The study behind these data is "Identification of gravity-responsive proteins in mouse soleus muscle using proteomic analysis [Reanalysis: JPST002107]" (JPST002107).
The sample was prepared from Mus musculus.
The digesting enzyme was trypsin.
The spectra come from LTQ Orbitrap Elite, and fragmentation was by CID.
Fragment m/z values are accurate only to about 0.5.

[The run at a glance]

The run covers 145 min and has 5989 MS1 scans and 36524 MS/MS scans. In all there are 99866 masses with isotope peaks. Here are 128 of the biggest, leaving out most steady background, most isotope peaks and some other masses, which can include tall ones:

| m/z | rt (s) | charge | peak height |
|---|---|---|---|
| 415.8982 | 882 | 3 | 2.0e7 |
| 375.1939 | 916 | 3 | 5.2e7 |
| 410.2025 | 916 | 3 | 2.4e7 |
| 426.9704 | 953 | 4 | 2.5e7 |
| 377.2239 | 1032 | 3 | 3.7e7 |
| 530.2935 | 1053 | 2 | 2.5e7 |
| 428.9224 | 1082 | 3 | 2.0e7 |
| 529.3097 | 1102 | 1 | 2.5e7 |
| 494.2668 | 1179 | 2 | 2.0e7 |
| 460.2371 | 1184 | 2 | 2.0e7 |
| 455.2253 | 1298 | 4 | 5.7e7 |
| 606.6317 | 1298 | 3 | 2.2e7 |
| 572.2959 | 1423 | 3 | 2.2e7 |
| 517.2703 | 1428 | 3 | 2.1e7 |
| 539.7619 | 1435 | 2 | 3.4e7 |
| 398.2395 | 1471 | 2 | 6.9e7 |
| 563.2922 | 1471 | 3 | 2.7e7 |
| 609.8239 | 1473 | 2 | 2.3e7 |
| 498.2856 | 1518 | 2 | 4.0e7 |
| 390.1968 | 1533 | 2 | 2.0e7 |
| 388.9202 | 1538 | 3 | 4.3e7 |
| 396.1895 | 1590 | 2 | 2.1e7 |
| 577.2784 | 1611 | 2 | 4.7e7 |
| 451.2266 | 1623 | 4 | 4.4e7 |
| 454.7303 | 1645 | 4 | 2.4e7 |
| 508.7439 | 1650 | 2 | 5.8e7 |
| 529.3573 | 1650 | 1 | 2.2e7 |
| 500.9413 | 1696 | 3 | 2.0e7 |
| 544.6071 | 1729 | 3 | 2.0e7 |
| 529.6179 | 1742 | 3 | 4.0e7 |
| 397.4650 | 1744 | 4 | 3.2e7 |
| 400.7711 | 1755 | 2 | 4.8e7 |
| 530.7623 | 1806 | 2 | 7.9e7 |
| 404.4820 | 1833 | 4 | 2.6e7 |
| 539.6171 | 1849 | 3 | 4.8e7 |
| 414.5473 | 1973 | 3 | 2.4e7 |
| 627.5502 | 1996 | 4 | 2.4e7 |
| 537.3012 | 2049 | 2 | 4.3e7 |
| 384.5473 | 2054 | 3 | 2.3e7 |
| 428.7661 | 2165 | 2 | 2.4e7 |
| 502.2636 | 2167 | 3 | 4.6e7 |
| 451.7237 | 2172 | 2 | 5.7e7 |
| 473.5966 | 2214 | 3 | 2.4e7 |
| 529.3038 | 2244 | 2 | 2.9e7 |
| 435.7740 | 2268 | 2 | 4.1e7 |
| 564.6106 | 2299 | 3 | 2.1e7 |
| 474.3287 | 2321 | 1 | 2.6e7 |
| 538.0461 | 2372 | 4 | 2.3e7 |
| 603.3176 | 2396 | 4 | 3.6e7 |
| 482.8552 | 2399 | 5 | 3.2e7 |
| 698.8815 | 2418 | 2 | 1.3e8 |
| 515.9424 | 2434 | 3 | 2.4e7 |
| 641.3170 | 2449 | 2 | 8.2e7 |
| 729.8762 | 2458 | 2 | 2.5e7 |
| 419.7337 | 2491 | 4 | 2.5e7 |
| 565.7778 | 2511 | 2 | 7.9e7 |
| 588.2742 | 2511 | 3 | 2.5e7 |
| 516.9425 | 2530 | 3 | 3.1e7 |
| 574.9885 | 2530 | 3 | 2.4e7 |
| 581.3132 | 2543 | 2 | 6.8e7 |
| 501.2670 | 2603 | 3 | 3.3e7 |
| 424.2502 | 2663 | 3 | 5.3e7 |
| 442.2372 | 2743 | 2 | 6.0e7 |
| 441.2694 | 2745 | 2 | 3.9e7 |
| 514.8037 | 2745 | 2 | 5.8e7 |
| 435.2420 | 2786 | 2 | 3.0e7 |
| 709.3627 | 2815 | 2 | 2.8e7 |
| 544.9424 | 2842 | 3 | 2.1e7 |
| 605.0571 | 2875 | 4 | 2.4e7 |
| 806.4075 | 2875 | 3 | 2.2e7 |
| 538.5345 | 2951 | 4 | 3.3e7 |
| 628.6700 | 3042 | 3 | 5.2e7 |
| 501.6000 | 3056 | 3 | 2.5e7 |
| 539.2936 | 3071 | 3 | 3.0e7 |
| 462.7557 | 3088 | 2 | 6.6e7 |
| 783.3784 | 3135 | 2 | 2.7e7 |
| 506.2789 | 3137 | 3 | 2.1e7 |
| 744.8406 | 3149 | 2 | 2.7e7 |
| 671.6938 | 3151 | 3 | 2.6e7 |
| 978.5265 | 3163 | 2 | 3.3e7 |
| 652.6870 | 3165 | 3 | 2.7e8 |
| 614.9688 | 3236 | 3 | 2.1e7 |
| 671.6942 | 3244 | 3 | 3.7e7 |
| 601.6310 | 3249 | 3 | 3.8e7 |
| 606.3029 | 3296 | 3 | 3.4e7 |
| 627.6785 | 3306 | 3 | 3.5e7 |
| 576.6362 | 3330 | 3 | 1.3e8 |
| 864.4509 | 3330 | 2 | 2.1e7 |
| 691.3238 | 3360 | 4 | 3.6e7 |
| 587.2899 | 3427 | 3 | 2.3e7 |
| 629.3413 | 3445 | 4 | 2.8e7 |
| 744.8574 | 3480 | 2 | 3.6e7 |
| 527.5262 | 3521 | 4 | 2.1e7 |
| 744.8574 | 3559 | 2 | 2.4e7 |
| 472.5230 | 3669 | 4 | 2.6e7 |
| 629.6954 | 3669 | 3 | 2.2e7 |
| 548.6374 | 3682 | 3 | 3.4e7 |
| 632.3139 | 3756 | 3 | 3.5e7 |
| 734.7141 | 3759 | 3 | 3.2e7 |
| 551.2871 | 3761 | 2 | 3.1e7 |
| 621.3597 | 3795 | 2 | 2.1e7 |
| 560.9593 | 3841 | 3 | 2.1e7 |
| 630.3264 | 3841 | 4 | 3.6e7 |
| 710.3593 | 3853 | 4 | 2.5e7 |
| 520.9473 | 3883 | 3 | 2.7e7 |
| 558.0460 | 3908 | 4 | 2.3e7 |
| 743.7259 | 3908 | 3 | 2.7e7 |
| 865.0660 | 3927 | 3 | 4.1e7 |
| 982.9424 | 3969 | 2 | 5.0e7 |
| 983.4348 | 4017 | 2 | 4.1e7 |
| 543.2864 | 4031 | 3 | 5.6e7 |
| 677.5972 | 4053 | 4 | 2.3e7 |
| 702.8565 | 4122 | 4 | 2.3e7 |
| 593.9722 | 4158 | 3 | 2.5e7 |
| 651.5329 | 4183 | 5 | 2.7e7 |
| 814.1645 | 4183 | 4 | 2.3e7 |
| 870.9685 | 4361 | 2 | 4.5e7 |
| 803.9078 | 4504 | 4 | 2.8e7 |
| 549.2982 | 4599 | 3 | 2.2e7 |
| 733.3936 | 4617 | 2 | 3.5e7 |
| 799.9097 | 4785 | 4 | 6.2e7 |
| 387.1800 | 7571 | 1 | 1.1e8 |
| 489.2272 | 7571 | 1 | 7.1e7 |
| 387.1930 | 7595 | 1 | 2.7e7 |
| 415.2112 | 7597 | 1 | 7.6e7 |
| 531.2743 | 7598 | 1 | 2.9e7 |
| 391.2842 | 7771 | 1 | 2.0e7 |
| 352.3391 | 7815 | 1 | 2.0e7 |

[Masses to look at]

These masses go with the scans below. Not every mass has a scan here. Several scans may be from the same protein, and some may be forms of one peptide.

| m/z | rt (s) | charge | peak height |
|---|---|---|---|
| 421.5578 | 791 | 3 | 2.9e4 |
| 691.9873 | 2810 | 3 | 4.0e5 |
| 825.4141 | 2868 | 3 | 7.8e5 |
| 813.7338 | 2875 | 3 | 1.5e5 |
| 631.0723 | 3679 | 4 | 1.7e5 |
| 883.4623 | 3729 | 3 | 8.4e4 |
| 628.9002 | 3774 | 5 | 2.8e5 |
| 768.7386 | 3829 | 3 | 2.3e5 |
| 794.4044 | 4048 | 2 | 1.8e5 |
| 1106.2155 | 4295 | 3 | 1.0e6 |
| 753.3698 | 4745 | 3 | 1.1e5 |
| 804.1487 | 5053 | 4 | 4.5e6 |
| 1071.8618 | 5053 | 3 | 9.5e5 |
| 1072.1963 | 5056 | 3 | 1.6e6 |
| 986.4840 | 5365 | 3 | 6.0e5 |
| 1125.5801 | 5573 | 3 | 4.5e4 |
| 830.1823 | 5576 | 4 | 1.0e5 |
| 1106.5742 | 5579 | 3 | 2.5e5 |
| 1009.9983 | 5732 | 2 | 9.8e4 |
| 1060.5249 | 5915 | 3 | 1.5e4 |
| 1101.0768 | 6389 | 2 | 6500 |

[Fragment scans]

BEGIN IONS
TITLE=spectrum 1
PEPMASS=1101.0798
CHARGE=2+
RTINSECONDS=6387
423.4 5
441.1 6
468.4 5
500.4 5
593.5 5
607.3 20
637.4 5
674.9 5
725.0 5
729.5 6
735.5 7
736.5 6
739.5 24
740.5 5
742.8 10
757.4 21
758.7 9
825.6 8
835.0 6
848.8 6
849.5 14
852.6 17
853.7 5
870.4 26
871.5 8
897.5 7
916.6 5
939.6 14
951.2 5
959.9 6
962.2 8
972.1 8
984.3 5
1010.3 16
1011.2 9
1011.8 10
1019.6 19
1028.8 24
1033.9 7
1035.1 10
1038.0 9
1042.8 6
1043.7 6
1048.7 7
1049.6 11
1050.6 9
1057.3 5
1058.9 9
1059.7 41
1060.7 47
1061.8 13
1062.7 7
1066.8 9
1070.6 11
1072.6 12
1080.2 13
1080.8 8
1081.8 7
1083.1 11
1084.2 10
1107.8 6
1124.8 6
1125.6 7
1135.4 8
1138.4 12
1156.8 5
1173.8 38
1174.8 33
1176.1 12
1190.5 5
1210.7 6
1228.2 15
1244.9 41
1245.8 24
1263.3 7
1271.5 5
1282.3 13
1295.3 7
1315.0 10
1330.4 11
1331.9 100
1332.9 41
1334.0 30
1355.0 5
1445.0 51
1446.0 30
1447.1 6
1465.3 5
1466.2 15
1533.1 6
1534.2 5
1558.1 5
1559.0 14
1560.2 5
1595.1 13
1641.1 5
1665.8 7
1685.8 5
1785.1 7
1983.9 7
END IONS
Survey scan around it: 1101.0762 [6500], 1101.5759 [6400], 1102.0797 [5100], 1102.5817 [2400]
Hits:
  GTLEDQIISANPLLEAFGNAK | 0.99
Source protein: Myosin-2 (Myh2, G3UW82) (or a close relative)
Peak labels: 607.3 = y6; 729.5 = a7; 739.5 = b7-H2O; 757.4 = b7; 849.5 = y8; 852.6 = b8-H2O; 939.6 = b9-H2O; 1028.8 = b10; 1042.8 = y10-NH3; 1059.7 = y10; 1124.8 = b11-H2O; 1125.6 = b11-NH3; 1156.8 = y11-NH3; 1173.8 = y11; 1174.8 = y11 13C; 1244.9 = y12; 1245.8 = y12 13C; 1331.9 = y13; 1332.9 = y13 13C; 1445.0 = y14; 1446.0 = y14 13C; 1558.1 = y15; 1595.1 = b15; 1785.1 = a17

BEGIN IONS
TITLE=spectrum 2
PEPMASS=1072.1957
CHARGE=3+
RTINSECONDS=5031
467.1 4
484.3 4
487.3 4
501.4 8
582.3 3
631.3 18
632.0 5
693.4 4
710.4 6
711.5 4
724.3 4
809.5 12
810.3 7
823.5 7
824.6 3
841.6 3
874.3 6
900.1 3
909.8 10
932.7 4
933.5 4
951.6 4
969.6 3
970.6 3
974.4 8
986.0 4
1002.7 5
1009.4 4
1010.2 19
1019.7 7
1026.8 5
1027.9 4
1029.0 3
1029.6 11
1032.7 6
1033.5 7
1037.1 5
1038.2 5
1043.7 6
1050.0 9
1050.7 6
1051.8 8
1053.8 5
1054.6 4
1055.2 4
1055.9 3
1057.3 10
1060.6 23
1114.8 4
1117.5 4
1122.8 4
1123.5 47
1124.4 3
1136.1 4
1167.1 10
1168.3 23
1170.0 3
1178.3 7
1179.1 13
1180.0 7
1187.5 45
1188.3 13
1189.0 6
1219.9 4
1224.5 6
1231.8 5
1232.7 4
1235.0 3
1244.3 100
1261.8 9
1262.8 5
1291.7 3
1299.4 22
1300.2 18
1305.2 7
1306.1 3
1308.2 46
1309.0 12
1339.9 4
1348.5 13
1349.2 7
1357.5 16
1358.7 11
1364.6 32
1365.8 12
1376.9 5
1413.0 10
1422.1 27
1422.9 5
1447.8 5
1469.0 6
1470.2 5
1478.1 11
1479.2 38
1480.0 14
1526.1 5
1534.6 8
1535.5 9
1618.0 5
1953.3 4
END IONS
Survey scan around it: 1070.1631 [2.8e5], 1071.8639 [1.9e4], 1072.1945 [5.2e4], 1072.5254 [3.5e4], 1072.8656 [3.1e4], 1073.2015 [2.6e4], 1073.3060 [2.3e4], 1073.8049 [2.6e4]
Hits:
  EKNDLQLQVQ[+0.9840]AEAEGLADAEERC[+57.0215]DQLIK | 0.55
Source protein: Myosin-2 (Myh2, G3UW82), if the peptide is right
Peak labels: 484.3 = y4-NH3; 487.3 = b4; 501.4 = y4; 582.3 = b5-H2O; 631.3 = y10(2+); 809.5 = y14(2+); 823.5 = b7-H2O; 824.6 = b7-H2O 13C; 841.6 = b7; 909.8 = y16(2+); 969.6 = b8; 974.4 = y17(2+); 1009.4 = y18(2+); 1029.6 = y27(3+); 1123.5 = y20(2+); 1187.5 = y21(2+); 1244.3 = y22(2+); 1261.8 = y10; 1262.8 = y10 13C; 1308.2 = y23(2+); 1348.5 = b24-H2O(2+); 1357.5 = b24(2+); 1364.6 = y24(2+); 1422.1 = y25(2+) or b25(2+); 1447.8 = y12; 1478.1 = b26(2+); 1479.2 = y26(2+); 1618.0 = y14

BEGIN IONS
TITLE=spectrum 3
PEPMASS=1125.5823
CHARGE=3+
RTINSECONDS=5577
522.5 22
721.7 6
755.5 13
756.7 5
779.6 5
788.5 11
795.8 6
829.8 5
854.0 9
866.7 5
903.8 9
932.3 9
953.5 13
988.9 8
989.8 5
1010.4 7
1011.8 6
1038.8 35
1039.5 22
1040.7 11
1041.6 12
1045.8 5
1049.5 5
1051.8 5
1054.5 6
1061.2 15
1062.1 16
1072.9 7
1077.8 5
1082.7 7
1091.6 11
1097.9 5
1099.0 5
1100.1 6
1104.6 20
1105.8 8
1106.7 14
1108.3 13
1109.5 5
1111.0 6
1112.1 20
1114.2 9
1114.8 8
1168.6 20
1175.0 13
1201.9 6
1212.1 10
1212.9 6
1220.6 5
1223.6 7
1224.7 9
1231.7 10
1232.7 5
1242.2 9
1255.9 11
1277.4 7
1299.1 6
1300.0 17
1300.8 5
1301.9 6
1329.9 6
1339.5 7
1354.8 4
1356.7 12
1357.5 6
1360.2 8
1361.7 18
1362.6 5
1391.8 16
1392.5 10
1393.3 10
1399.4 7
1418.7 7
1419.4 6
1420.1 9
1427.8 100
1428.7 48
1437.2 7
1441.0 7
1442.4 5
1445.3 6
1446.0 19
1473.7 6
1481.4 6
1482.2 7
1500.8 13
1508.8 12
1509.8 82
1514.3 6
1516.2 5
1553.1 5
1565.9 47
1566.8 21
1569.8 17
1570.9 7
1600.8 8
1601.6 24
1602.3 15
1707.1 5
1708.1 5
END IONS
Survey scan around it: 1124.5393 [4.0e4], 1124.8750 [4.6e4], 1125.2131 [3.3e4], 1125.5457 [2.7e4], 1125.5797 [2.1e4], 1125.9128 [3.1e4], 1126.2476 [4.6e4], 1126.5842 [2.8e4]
Hits:
  [+57.0215]-AALSAGKVPPETIDSVIVGNVMQSSSDAAYLAR | 0.35
  AALSAGK[+57.0215]VPPETIDSVIVGNVMQSSSDAAYLAR | 0.35
Too few site-determining ions to place the modification firmly.
Source protein: 3-ketoacyl-CoA thiolase, mitochondrial (Acaa2, Q8BWT1), if the peptide is right
Peak labels (top candidate): 522.5 = y4; 755.5 = b8; 779.6 = y7; 788.5 = b16-H2O(2+); 854.0 = b17(2+); 866.7 = y8; 903.8 = b18(2+); 932.3 = b19(2+); 953.5 = y9; 1038.8 = b21(2+); 1168.6 = y11; 1212.1 = b24(2+); 1356.7 = b27(2+); 1360.2 = y26(2+); 1391.8 = b28(2+); 1508.8 = b30(2+); 1569.8 = y15; 1570.9 = y15 13C; 1600.8 = b32(2+); 1707.1 = b17; 1708.1 = b17 13C

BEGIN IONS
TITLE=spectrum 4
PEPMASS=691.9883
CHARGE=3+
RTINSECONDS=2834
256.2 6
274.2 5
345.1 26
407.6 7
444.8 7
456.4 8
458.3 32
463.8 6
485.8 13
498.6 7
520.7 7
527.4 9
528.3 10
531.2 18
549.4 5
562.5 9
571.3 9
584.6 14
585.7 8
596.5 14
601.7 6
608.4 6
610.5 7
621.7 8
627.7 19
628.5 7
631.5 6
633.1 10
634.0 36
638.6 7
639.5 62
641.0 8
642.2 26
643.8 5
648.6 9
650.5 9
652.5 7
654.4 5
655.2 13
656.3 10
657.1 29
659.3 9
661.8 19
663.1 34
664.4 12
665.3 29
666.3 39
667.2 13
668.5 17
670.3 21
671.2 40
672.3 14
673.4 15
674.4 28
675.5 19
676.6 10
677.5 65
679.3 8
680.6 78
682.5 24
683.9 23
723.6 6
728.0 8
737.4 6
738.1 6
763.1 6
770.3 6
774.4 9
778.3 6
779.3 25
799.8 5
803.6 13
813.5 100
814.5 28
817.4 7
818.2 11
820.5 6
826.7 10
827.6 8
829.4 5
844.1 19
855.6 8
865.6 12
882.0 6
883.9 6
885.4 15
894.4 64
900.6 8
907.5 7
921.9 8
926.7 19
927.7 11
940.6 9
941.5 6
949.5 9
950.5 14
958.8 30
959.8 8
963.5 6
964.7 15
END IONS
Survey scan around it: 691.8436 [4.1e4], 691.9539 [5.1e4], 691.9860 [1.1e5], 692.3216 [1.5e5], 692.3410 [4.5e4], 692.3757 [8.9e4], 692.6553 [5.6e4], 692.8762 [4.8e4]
Hits:
  [+57.0215]-SAETEKEMATMKEEFQK | 0.15
  SAETEKEMATMK[+57.0215]EEFQK | 0.10
  SAE[+57.0215]TEKEMATMKEEFQK | 0.10
  SAETEKEMATMKEE[+57.0215]FQK | 0.10
Too few site-determining ions to place the modification firmly.
Source protein: Myosin-2 (Myh2, G3UW82) (or a close relative), if the peptide is right
Peak labels (top candidate): 345.1 = b3; 458.3 = y11(3+); 520.7 = y8(2+); 634.0 = b11(2+); 680.6 = y5; 865.6 = y14(2+); 900.6 = b15(2+); 963.5 = b8; 964.7 = b16(2+)

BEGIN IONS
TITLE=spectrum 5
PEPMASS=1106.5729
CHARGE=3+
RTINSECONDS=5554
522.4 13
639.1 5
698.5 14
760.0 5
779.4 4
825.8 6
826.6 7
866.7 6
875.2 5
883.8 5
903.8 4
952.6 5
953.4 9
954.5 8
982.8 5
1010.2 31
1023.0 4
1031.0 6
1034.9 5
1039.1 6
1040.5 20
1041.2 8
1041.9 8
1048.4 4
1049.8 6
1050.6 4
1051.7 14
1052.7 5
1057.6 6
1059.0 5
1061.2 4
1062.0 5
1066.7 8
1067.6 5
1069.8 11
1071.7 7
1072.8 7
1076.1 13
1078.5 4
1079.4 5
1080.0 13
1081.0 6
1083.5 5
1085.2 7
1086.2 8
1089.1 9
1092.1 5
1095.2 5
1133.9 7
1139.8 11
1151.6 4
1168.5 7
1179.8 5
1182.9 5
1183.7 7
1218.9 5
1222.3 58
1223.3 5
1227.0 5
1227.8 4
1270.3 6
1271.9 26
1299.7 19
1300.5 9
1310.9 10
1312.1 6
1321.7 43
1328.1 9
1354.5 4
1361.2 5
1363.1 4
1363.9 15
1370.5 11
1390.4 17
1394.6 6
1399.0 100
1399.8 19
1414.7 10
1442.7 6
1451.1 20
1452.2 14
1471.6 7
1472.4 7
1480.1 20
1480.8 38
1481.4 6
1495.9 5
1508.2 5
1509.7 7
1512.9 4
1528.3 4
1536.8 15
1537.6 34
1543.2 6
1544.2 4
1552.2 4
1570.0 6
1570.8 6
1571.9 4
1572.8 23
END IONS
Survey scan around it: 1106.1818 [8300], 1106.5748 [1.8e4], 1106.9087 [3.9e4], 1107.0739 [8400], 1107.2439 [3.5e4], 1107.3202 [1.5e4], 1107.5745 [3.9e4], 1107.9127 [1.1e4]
Hits:
  AALSAGKVPPETIDSVIVGNVMQSSSDAAYLAR | 0.99
Source protein: 3-ketoacyl-CoA thiolase, mitochondrial (Acaa2, Q8BWT1)
Peak labels: 522.4 = y4; 698.5 = b8; 779.4 = y7; 875.2 = b18(2+); 953.4 = y9; 1010.2 = b21(2+); 1040.5 = y10; 1041.9 = y20(2+); 1076.1 = b22(2+); 1139.8 = b23(2+); 1168.5 = y11; 1270.3 = b26(2+); 1299.7 = y12; 1300.5 = y12 13C; 1310.9 = y25(2+); 1328.1 = b27(2+); 1399.0 = b29(2+) or y13; 1512.9 = y14; 1536.8 = b16 or b31(2+)

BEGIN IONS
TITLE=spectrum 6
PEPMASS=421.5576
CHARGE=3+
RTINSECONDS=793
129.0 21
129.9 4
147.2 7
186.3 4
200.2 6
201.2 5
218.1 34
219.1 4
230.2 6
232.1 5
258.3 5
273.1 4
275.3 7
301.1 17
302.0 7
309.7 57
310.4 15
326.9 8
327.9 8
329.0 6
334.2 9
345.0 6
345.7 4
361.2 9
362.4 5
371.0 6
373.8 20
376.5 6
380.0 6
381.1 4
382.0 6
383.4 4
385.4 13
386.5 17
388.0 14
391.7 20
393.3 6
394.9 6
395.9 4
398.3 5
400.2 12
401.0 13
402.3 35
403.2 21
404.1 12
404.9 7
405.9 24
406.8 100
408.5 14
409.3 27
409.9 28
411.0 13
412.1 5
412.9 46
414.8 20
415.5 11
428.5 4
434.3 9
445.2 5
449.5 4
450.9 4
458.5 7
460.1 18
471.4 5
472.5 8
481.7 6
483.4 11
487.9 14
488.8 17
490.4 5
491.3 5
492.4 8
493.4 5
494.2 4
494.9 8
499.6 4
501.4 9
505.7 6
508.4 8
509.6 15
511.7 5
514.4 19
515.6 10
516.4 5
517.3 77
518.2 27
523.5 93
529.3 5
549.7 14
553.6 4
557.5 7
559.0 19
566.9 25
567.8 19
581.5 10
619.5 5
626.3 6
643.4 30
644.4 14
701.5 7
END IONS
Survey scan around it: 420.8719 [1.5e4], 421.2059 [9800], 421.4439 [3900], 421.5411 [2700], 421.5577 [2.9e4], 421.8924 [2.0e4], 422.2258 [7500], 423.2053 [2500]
Hits:
  TKDDLAK[+57.0215]SEAK | 0.45
  TKDDLAKSE[+57.0215]AK | 0.30
Too few site-determining ions to place the modification firmly.
Source protein: Myosin-2 (Myh2, G3UW82), if the peptide is right
Peak labels (top candidate): 147.2 = y1; 218.1 = y2; 230.2 = b2; 310.4 = y5(2+); 402.3 = y7(2+); 434.3 = y4; 460.1 = b4 or y8(2+); 517.3 = y9(2+); 523.5 = b9(2+); 559.0 = b10(2+); 581.5 = y10(2+); 619.5 = y5

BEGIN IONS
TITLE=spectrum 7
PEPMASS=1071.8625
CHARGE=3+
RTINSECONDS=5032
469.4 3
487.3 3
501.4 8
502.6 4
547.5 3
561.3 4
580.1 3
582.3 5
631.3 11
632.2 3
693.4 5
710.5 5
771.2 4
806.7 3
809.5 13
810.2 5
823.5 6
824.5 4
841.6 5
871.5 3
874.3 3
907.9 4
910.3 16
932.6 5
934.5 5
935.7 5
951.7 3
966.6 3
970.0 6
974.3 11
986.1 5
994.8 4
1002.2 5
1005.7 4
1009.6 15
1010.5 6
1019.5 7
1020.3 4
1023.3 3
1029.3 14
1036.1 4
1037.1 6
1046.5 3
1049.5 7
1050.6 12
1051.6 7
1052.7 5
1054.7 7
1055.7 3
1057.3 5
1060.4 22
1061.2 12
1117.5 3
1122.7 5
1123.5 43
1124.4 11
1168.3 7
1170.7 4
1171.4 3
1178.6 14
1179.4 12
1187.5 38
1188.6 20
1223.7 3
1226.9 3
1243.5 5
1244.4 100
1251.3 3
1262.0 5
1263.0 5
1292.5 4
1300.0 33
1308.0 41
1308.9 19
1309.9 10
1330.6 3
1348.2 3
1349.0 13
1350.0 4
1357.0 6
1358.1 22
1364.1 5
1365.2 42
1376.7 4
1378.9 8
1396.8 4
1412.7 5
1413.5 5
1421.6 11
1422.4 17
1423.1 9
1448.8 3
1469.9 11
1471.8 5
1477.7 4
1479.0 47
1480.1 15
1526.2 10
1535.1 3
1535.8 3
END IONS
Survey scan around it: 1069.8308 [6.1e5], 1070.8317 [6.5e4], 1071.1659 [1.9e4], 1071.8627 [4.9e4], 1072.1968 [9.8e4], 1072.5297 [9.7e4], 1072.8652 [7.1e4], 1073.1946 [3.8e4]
Hits:
  EKNDLQLQVQAEAEGLADAEERC[+57.0215]DQLIK | 0.99
Source protein: Myosin-2 (Myh2, G3UW82)
Peak labels: 487.3 = b4; 501.4 = y4; 582.3 = b5-H2O; 631.3 = y10(2+); 809.5 = y14(2+); 841.6 = b7; 932.6 = y7; 974.3 = y17(2+); 1009.6 = y18(2+); 1050.6 = b9-H2O; 1123.5 = y20(2+); 1187.5 = y21(2+); 1300.0 = b23(2+); 1308.0 = y23(2+); 1376.7 = y11; 1396.8 = b12; 1421.6 = y25(2+) or b25(2+); 1469.9 = y26-H2O(2+); 1477.7 = b26(2+); 1479.0 = y26(2+)

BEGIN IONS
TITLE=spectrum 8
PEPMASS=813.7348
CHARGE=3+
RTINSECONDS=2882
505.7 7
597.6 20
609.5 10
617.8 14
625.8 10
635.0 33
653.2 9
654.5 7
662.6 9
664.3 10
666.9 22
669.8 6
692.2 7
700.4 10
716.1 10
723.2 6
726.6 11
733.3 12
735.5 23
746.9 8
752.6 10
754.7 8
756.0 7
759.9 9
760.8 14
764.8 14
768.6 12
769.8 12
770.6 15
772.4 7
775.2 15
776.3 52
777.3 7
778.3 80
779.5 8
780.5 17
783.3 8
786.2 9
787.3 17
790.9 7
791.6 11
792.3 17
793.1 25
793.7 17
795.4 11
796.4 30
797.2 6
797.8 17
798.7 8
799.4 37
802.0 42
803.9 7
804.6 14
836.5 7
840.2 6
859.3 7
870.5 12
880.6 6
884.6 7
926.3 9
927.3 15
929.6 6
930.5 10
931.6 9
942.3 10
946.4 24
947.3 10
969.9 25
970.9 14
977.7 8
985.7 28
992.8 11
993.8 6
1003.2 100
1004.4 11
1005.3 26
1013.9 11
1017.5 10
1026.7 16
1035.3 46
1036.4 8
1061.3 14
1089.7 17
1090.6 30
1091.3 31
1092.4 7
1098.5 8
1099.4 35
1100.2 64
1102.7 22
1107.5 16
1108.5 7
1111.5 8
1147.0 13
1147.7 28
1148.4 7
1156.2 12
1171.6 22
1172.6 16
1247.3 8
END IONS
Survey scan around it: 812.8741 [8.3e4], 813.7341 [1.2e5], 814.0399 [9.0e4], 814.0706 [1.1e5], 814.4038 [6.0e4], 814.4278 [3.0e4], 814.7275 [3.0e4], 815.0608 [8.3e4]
Hits:
  IKEVTERAEDEEEINAELTAK with a sodium ion in place of a proton (+21.982 Da); the site is not settled | 0.90
Source protein: Myosin-2 (Myh2, G3UW82) (or a close relative)
Peak labels: 635.0 = y11(2+); 654.5 = y6; 692.2 = y12(2+); 700.4 = b6; 768.6 = y7; 776.3 = y20(3+); 792.3 = y14(2+); 836.5 = b14(2+); 870.5 = y15(2+); 985.7 = y17(2+); 1035.3 = y18(2+); 1061.3 = b18(2+); 1099.4 = y19(2+); 1111.5 = b19(2+); 1147.0 = b20(2+); 1171.6 = b10; 1172.6 = b10 13C

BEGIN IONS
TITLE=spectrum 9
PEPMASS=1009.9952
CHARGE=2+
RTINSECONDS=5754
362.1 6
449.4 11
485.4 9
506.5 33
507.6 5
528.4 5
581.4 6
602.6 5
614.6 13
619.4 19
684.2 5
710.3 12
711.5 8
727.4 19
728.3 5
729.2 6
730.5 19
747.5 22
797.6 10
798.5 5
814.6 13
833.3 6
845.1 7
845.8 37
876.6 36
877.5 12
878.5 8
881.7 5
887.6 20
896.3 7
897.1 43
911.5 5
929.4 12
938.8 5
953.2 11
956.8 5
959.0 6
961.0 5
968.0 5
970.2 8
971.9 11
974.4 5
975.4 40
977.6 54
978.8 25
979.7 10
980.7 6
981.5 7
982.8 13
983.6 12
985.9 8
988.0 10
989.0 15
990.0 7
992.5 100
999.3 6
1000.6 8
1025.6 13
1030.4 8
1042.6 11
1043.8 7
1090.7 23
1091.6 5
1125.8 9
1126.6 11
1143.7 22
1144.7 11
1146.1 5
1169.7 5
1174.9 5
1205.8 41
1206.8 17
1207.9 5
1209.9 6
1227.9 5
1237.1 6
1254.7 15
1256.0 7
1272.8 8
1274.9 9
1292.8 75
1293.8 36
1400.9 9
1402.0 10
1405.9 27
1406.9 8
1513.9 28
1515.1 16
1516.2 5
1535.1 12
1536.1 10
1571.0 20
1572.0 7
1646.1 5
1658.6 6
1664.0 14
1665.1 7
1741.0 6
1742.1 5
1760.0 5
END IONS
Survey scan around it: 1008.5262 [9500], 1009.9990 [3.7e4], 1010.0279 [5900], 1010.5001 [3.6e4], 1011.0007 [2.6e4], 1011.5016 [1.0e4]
Hits: no reliable match

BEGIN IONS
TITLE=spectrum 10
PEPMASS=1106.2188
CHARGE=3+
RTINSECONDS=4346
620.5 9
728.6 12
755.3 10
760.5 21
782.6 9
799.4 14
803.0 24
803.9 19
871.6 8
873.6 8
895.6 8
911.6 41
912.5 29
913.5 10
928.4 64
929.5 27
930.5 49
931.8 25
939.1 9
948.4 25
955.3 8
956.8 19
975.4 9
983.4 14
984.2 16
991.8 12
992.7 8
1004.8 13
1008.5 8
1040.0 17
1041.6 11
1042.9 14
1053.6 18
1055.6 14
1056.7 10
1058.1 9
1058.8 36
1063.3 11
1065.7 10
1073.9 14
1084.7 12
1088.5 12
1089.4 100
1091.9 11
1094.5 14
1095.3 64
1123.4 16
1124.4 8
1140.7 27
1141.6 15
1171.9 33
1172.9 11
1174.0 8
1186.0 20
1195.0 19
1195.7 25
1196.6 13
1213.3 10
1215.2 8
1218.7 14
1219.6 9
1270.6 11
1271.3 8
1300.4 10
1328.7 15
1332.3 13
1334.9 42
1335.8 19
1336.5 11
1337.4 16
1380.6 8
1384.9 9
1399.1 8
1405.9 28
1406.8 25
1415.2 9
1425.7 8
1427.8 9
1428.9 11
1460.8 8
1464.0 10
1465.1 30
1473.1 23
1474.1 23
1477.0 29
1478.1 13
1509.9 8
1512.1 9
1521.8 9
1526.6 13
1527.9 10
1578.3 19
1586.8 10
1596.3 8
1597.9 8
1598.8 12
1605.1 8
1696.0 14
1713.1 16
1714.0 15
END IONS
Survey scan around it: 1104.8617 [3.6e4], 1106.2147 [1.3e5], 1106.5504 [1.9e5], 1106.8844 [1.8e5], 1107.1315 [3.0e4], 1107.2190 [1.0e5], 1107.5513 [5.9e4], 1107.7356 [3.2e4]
Hits:
  [+57.0215]-QREEQAEPDGTEVADKAAYLQGLNSADLLK | 0.35
  QRE[+57.0215]EQAEPDGTEVADKAAYLQGLNSADLLK | 0.10
  QREE[+57.0215]QAEPDGTEVADKAAYLQGLNSADLLK | 0.10
  QREEQAE[+57.0215]PDGTEVADKAAYLQGLNSADLLK | 0.05
Too few site-determining ions to place the modification firmly.
Source protein: Myosin-2 (Myh2, G3UW82), if the peptide is right
Peak labels (top candidate): 728.6 = b5; 760.5 = y7; 873.6 = y8; 911.6 = b7-NH3; 912.5 = b7-NH3 13C; 928.4 = b7; 929.5 = b7 13C; 930.5 = y9; 956.8 = b17(2+); 1008.5 = b8-NH3; 1058.8 = y10; 1073.9 = b19(2+); 1089.4 = y21(2+); 1140.7 = b9; 1141.6 = b9 13C; 1171.9 = y11; 1172.9 = y11 13C; 1334.9 = y12; 1335.8 = y12 13C; 1336.5 = b24(2+); 1405.9 = y13; 1406.8 = y13 13C; 1427.8 = b12; 1473.1 = b27(2+); 1477.0 = y14; 1478.1 = y14 13C; 1597.9 = b14; 1605.1 = y15

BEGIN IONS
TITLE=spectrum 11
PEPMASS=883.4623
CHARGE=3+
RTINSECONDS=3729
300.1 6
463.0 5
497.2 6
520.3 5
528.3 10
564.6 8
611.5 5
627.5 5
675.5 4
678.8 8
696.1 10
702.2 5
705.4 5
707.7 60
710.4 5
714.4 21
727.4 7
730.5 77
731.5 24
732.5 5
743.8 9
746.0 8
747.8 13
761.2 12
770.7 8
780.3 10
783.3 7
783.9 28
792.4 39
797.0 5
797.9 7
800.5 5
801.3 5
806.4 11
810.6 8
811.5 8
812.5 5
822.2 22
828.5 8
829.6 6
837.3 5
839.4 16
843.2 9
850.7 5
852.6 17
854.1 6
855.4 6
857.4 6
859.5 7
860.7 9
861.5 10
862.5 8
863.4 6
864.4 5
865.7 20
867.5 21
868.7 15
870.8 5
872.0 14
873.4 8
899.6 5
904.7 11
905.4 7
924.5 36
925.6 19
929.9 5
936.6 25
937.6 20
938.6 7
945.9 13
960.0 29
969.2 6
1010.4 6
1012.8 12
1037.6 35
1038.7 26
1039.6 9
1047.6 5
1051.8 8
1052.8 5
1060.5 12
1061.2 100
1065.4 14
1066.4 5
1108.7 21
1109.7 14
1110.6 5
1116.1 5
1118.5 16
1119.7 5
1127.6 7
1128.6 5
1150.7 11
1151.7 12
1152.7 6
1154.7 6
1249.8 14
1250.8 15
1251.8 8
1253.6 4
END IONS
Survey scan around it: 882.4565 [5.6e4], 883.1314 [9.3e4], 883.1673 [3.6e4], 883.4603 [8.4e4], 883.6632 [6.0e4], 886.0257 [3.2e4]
Hits:
  ALDLDPSKTN[+0.9840]VSGGAIALGHPLGGSGSR | 0.80
Source protein: 3-ketoacyl-CoA thiolase, mitochondrial (Acaa2, Q8BWT1), if the peptide is right
Peak labels: 520.3 = y6; 528.3 = b5; 611.5 = y13(2+); 707.7 = y23(3+); 714.4 = b15(2+); 730.5 = y8; 731.5 = y8 13C; 783.9 = y25(3+); 797.0 = y18(2+); 806.4 = b17(2+); 822.2 = y26(3+); 867.5 = y9; 924.5 = y10; 925.6 = y10 13C; 960.0 = b20(2+) or y21-H2O(2+); 969.2 = y21(2+); 1012.8 = y22(2+); 1037.6 = y11; 1038.7 = y11 13C; 1061.2 = y23(2+); 1065.4 = b22(2+); 1108.7 = y12; 1109.7 = y12 13C

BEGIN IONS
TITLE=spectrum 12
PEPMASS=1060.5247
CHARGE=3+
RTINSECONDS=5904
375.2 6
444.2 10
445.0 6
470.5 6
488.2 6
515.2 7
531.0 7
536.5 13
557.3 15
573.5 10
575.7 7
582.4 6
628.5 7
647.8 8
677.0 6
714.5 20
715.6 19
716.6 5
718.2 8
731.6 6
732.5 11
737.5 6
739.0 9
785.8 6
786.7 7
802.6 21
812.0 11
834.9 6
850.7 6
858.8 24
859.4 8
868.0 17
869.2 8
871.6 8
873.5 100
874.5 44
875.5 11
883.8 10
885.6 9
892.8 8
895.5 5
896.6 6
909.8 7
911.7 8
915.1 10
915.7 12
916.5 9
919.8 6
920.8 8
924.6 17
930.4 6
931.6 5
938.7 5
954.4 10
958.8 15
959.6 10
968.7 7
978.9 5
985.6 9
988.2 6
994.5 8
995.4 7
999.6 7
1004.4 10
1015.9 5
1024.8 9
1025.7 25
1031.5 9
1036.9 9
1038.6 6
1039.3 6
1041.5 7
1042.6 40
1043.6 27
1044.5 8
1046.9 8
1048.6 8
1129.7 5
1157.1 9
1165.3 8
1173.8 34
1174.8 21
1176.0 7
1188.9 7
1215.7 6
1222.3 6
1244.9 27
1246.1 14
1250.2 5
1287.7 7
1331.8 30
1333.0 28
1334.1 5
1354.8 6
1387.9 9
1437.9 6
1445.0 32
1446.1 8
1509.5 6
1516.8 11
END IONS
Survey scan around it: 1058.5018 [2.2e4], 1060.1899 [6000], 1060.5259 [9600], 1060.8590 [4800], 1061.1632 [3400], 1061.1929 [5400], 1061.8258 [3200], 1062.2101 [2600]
Hits:
  EEATSGKM[+15.9949]QGTLEDQIISANPLLEAFGNAK picked at isotope +1 | 0.60
Source protein: Myosin-2 (Myh2, G3UW82) (or a close relative), if the peptide is right
Peak labels: 536.5 = y5; 557.3 = b6-H2O; 802.6 = b15-H2O(2+); 868.0 = b16(2+); 915.7 = b17-H2O(2+); 924.6 = b17(2+); 1042.6 = y10-NH3; 1043.6 = y10-NH3 13C; 1165.3 = y22(2+); 1173.8 = y11; 1174.8 = y11 13C; 1222.3 = b23(2+); 1244.9 = y12; 1331.8 = y13; 1445.0 = y14; 1446.1 = y14 13C

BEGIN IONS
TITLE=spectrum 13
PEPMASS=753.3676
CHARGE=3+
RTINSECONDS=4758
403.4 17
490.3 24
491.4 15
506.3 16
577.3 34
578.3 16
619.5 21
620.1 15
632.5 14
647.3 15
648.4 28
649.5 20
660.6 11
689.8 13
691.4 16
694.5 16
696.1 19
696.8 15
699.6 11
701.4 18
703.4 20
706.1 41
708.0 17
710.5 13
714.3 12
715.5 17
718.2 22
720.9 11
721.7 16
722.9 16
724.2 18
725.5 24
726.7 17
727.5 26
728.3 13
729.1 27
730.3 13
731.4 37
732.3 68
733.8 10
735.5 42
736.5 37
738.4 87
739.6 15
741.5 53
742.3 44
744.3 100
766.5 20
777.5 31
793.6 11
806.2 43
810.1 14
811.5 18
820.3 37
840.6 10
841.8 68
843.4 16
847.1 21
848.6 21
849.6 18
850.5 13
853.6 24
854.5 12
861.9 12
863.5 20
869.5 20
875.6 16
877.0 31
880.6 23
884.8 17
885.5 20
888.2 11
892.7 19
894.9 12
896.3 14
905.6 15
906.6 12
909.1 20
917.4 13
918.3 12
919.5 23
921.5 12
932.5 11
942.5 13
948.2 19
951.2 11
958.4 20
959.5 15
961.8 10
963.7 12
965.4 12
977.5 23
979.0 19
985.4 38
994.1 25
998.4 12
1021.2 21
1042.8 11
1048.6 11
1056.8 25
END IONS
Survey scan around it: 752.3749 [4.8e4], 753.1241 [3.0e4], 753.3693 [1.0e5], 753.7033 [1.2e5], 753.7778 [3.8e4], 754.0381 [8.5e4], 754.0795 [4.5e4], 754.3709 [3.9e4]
Hits:
  [+57.0215]-TLAYLFSGAQTAEAEASSGGAAK | 0.70
Source protein: Myosin-2 (Myh2, G3UW82), if the peptide is right
Peak labels: 403.4 = y5; 490.3 = y6; 506.3 = b4; 577.3 = y7; 578.3 = y7 13C; 619.5 = b5; 648.4 = y8; 703.4 = y16(2+); 706.1 = b13(2+); 741.5 = b14(2+); 766.5 = b6; 777.5 = y9; 806.2 = b15(2+); 820.3 = y18(2+); 841.8 = b16(2+); 877.0 = y19(2+); 977.5 = y11; 994.1 = y21(2+); 1021.2 = b21(2+); 1048.6 = y12; 1056.8 = b22(2+)

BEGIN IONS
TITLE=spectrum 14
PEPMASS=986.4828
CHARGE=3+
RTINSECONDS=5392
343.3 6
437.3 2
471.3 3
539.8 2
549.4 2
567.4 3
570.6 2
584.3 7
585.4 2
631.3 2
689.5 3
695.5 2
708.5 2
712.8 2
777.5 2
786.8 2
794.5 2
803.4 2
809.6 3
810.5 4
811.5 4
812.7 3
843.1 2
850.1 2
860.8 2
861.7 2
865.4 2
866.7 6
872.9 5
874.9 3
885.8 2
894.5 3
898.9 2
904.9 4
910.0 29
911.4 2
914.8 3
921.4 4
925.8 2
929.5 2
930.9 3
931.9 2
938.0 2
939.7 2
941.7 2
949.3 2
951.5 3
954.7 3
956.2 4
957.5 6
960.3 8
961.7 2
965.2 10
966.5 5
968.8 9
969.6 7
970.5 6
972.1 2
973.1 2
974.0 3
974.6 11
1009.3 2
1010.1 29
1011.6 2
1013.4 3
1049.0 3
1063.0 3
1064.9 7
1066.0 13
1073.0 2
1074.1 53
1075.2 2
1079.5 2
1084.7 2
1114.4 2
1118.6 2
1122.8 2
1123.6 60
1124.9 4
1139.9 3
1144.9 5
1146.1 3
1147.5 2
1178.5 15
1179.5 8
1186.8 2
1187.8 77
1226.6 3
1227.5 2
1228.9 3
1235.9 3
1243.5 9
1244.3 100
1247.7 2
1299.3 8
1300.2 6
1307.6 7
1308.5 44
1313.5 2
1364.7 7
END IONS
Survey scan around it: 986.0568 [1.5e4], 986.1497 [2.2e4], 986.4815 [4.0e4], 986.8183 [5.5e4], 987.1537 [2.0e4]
Relative to scan 7, the neutral mass is about 256.14 Da lighter. Shared peaks include scan 7's y17(2+), y20(2+), y21(2+) and y23(2+).
Hits:
  NDLQLQVQAEAEGLADAEERC[+57.0215]DQ[+0.9840]LIK | 0.65
  NDLQLQVQ[+0.9840]AEAEGLADAEERC[+57.0215]DQLIK | 0.10
Too few site-determining ions to place the modification firmly.
Source protein: Myosin-2 (Myh2, G3UW82), if the peptide is right
Peak labels (top candidate): 343.3 = b3; 471.3 = b4; 584.3 = b5; 585.4 = b5 13C; 777.5 = y6; 811.5 = b7; 910.0 = y16(2+); 974.6 = y17(2+); 1010.1 = y18(2+); 1074.1 = y19(2+); 1123.6 = y20(2+); 1178.5 = y21-H2O(2+); 1187.8 = y21(2+); 1244.3 = y22(2+); 1308.5 = y23(2+); 1364.7 = y24(2+)

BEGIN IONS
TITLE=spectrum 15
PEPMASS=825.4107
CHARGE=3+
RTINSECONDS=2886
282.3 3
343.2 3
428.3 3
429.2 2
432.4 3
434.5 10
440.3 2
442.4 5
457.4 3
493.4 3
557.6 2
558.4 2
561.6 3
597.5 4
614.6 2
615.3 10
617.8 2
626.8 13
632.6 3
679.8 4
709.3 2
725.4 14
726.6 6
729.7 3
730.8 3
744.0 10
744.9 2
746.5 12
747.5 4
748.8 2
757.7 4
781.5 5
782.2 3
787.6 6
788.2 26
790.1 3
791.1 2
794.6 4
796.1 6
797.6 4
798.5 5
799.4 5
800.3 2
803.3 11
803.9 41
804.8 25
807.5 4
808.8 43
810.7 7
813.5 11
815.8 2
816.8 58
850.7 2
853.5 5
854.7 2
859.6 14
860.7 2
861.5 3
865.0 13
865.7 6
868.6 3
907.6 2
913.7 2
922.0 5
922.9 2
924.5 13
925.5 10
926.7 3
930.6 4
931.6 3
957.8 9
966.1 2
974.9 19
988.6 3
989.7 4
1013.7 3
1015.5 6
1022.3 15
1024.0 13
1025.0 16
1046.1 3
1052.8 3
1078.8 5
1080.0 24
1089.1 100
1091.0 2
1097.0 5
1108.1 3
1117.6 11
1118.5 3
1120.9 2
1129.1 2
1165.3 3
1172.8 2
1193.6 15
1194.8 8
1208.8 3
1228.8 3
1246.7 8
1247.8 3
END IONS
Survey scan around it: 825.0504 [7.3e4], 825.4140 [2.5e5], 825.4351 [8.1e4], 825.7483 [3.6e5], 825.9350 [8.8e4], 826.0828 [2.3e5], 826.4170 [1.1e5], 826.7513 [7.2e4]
Hits:
  [+57.0215]-IKEVTERAEDEEEINAELTAK | 0.55
  IK[+57.0215]EVTERAEDEEEINAELTAK | 0.15
Too few site-determining ions to place the modification firmly.
Source protein: Myosin-2 (Myh2, G3UW82) (or a close relative), if the peptide is right
Peak labels (top candidate): 428.3 = b3; 432.4 = y4; 744.0 = b12(2+); 746.5 = y7; 747.5 = y7 13C; 781.5 = y14(2+); 808.8 = b13(2+); 859.6 = y8; 860.7 = y8 13C; 865.0 = b14(2+); 957.8 = b16(2+); 974.9 = y17(2+); 988.6 = y9; 1022.3 = b17(2+); 1024.0 = y18(2+); 1117.6 = y10; 1118.5 = y10 13C; 1228.8 = b10; 1246.7 = y11; 1247.8 = y11 13C

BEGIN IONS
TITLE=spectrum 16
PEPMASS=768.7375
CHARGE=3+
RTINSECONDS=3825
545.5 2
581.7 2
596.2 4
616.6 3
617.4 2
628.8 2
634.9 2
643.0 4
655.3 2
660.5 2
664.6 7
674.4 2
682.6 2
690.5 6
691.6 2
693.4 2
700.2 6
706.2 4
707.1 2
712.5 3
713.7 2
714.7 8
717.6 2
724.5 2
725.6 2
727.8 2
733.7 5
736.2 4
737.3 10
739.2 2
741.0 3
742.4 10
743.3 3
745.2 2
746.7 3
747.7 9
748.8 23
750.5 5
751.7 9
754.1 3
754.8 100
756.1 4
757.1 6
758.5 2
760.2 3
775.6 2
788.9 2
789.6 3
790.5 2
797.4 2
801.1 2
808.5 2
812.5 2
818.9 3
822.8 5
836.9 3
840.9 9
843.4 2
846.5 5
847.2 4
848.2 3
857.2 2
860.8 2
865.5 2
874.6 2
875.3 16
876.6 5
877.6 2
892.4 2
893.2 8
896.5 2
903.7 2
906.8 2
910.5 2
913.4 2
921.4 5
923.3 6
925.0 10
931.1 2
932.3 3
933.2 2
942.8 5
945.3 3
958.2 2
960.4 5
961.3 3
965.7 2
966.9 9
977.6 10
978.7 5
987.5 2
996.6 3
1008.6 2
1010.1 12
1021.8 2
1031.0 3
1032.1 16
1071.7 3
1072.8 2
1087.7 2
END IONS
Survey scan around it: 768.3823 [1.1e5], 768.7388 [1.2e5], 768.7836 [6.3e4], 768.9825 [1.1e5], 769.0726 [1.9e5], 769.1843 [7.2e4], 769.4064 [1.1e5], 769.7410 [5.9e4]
Hits:
  IEAQNRPFDAK[+57.0215]TSVFVAEPK | 0.75
  [+57.0215]-IEAQNRPFDAKTSVFVAEPK | 0.10
Too few site-determining ions to place the modification firmly.
Source protein: Myosin-2 (Myh2, G3UW82)
Peak labels (top candidate): 690.5 = y6; 691.6 = y6 13C; 712.5 = b6; 748.8 = y13(2+); 789.6 = y7; 790.5 = y7 13C; 875.3 = y15(2+); 876.6 = y8; 877.6 = y8 13C; 966.9 = b17(2+); 977.6 = y9; 978.7 = y9 13C; 1071.7 = b9; 1072.8 = b9 13C

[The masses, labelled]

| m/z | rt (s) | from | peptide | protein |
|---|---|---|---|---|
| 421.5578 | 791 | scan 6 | TKDDLAK[+57.0215]SEAK (only a guess) | Myh2, if the peptide is right |
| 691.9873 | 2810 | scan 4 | [+57.0215]-SAETEKEMATMKEEFQK (only a guess) | Myh2 (or a close relative), if the peptide is right |
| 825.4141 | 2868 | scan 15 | [+57.0215]-IKEVTERAEDEEEINAELTAK (uncertain) | Myh2 (or a close relative), if the peptide is right |
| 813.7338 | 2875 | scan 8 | IKEVTERAEDEEEINAELTAK, carrying a sodium ion in place of a proton (+21.982 Da) at an undetermined site | Myh2 (or a close relative) |
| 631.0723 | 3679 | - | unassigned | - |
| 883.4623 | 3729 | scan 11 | ALDLDPSKTN[+0.9840]VSGGAIALGHPLGGSGSR (uncertain) | Acaa2, if the peptide is right |
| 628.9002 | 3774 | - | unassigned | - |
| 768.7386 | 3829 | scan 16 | IEAQNRPFDAK[+57.0215]TSVFVAEPK (site uncertain) | Myh2 |
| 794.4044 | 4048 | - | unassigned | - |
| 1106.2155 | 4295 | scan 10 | [+57.0215]-QREEQAEPDGTEVADKAAYLQGLNSADLLK (only a guess) | Myh2, if the peptide is right |
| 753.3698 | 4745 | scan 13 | [+57.0215]-TLAYLFSGAQTAEAEASSGGAAK (uncertain) | Myh2, if the peptide is right |
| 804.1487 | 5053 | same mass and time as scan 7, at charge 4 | EKNDLQLQVQAEAEGLADAEERC[+57.0215]DQLIK | Myh2 |
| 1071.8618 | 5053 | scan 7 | EKNDLQLQVQAEAEGLADAEERC[+57.0215]DQLIK | Myh2 |
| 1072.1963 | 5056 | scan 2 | EKNDLQLQVQ[+0.9840]AEAEGLADAEERC[+57.0215]DQLIK (uncertain) | Myh2, if the peptide is right |
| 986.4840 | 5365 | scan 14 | NDLQLQVQAEAEGLADAEERC[+57.0215]DQ[+0.9840]LIK (uncertain) | Myh2, if the peptide is right |
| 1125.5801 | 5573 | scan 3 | [+57.0215]-AALSAGKVPPETIDSVIVGNVMQSSSDAAYLAR (only a guess) | Acaa2, if the peptide is right |
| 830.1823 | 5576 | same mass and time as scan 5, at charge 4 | AALSAGKVPPETIDSVIVGNVMQSSSDAAYLAR | Acaa2 |
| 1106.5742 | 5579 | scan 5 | AALSAGKVPPETIDSVIVGNVMQSSSDAAYLAR | Acaa2 |
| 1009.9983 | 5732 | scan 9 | unassigned | - |
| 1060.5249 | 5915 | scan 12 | EEATSGKM[+15.9949]QGTLEDQIISANPLLEAFGNAK picked at isotope +1 (uncertain) | Myh2 (or a close relative), if the peptide is right |
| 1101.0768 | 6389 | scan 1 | GTLEDQIISANPLLEAFGNAK | Myh2 (or a close relative) |

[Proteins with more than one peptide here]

- Scans 1, 7, 8 and 16: 4 peptides of Myosin-2 (Myh2, G3UW82). These scans cover residues 25-44, 217-237, 890-917 and 926-946 of its 1942 residues. 2 of the peptides could also come from a close relative. Scans 2, 4, 6, 10, 12, 13, 14 and 15 may belong here too.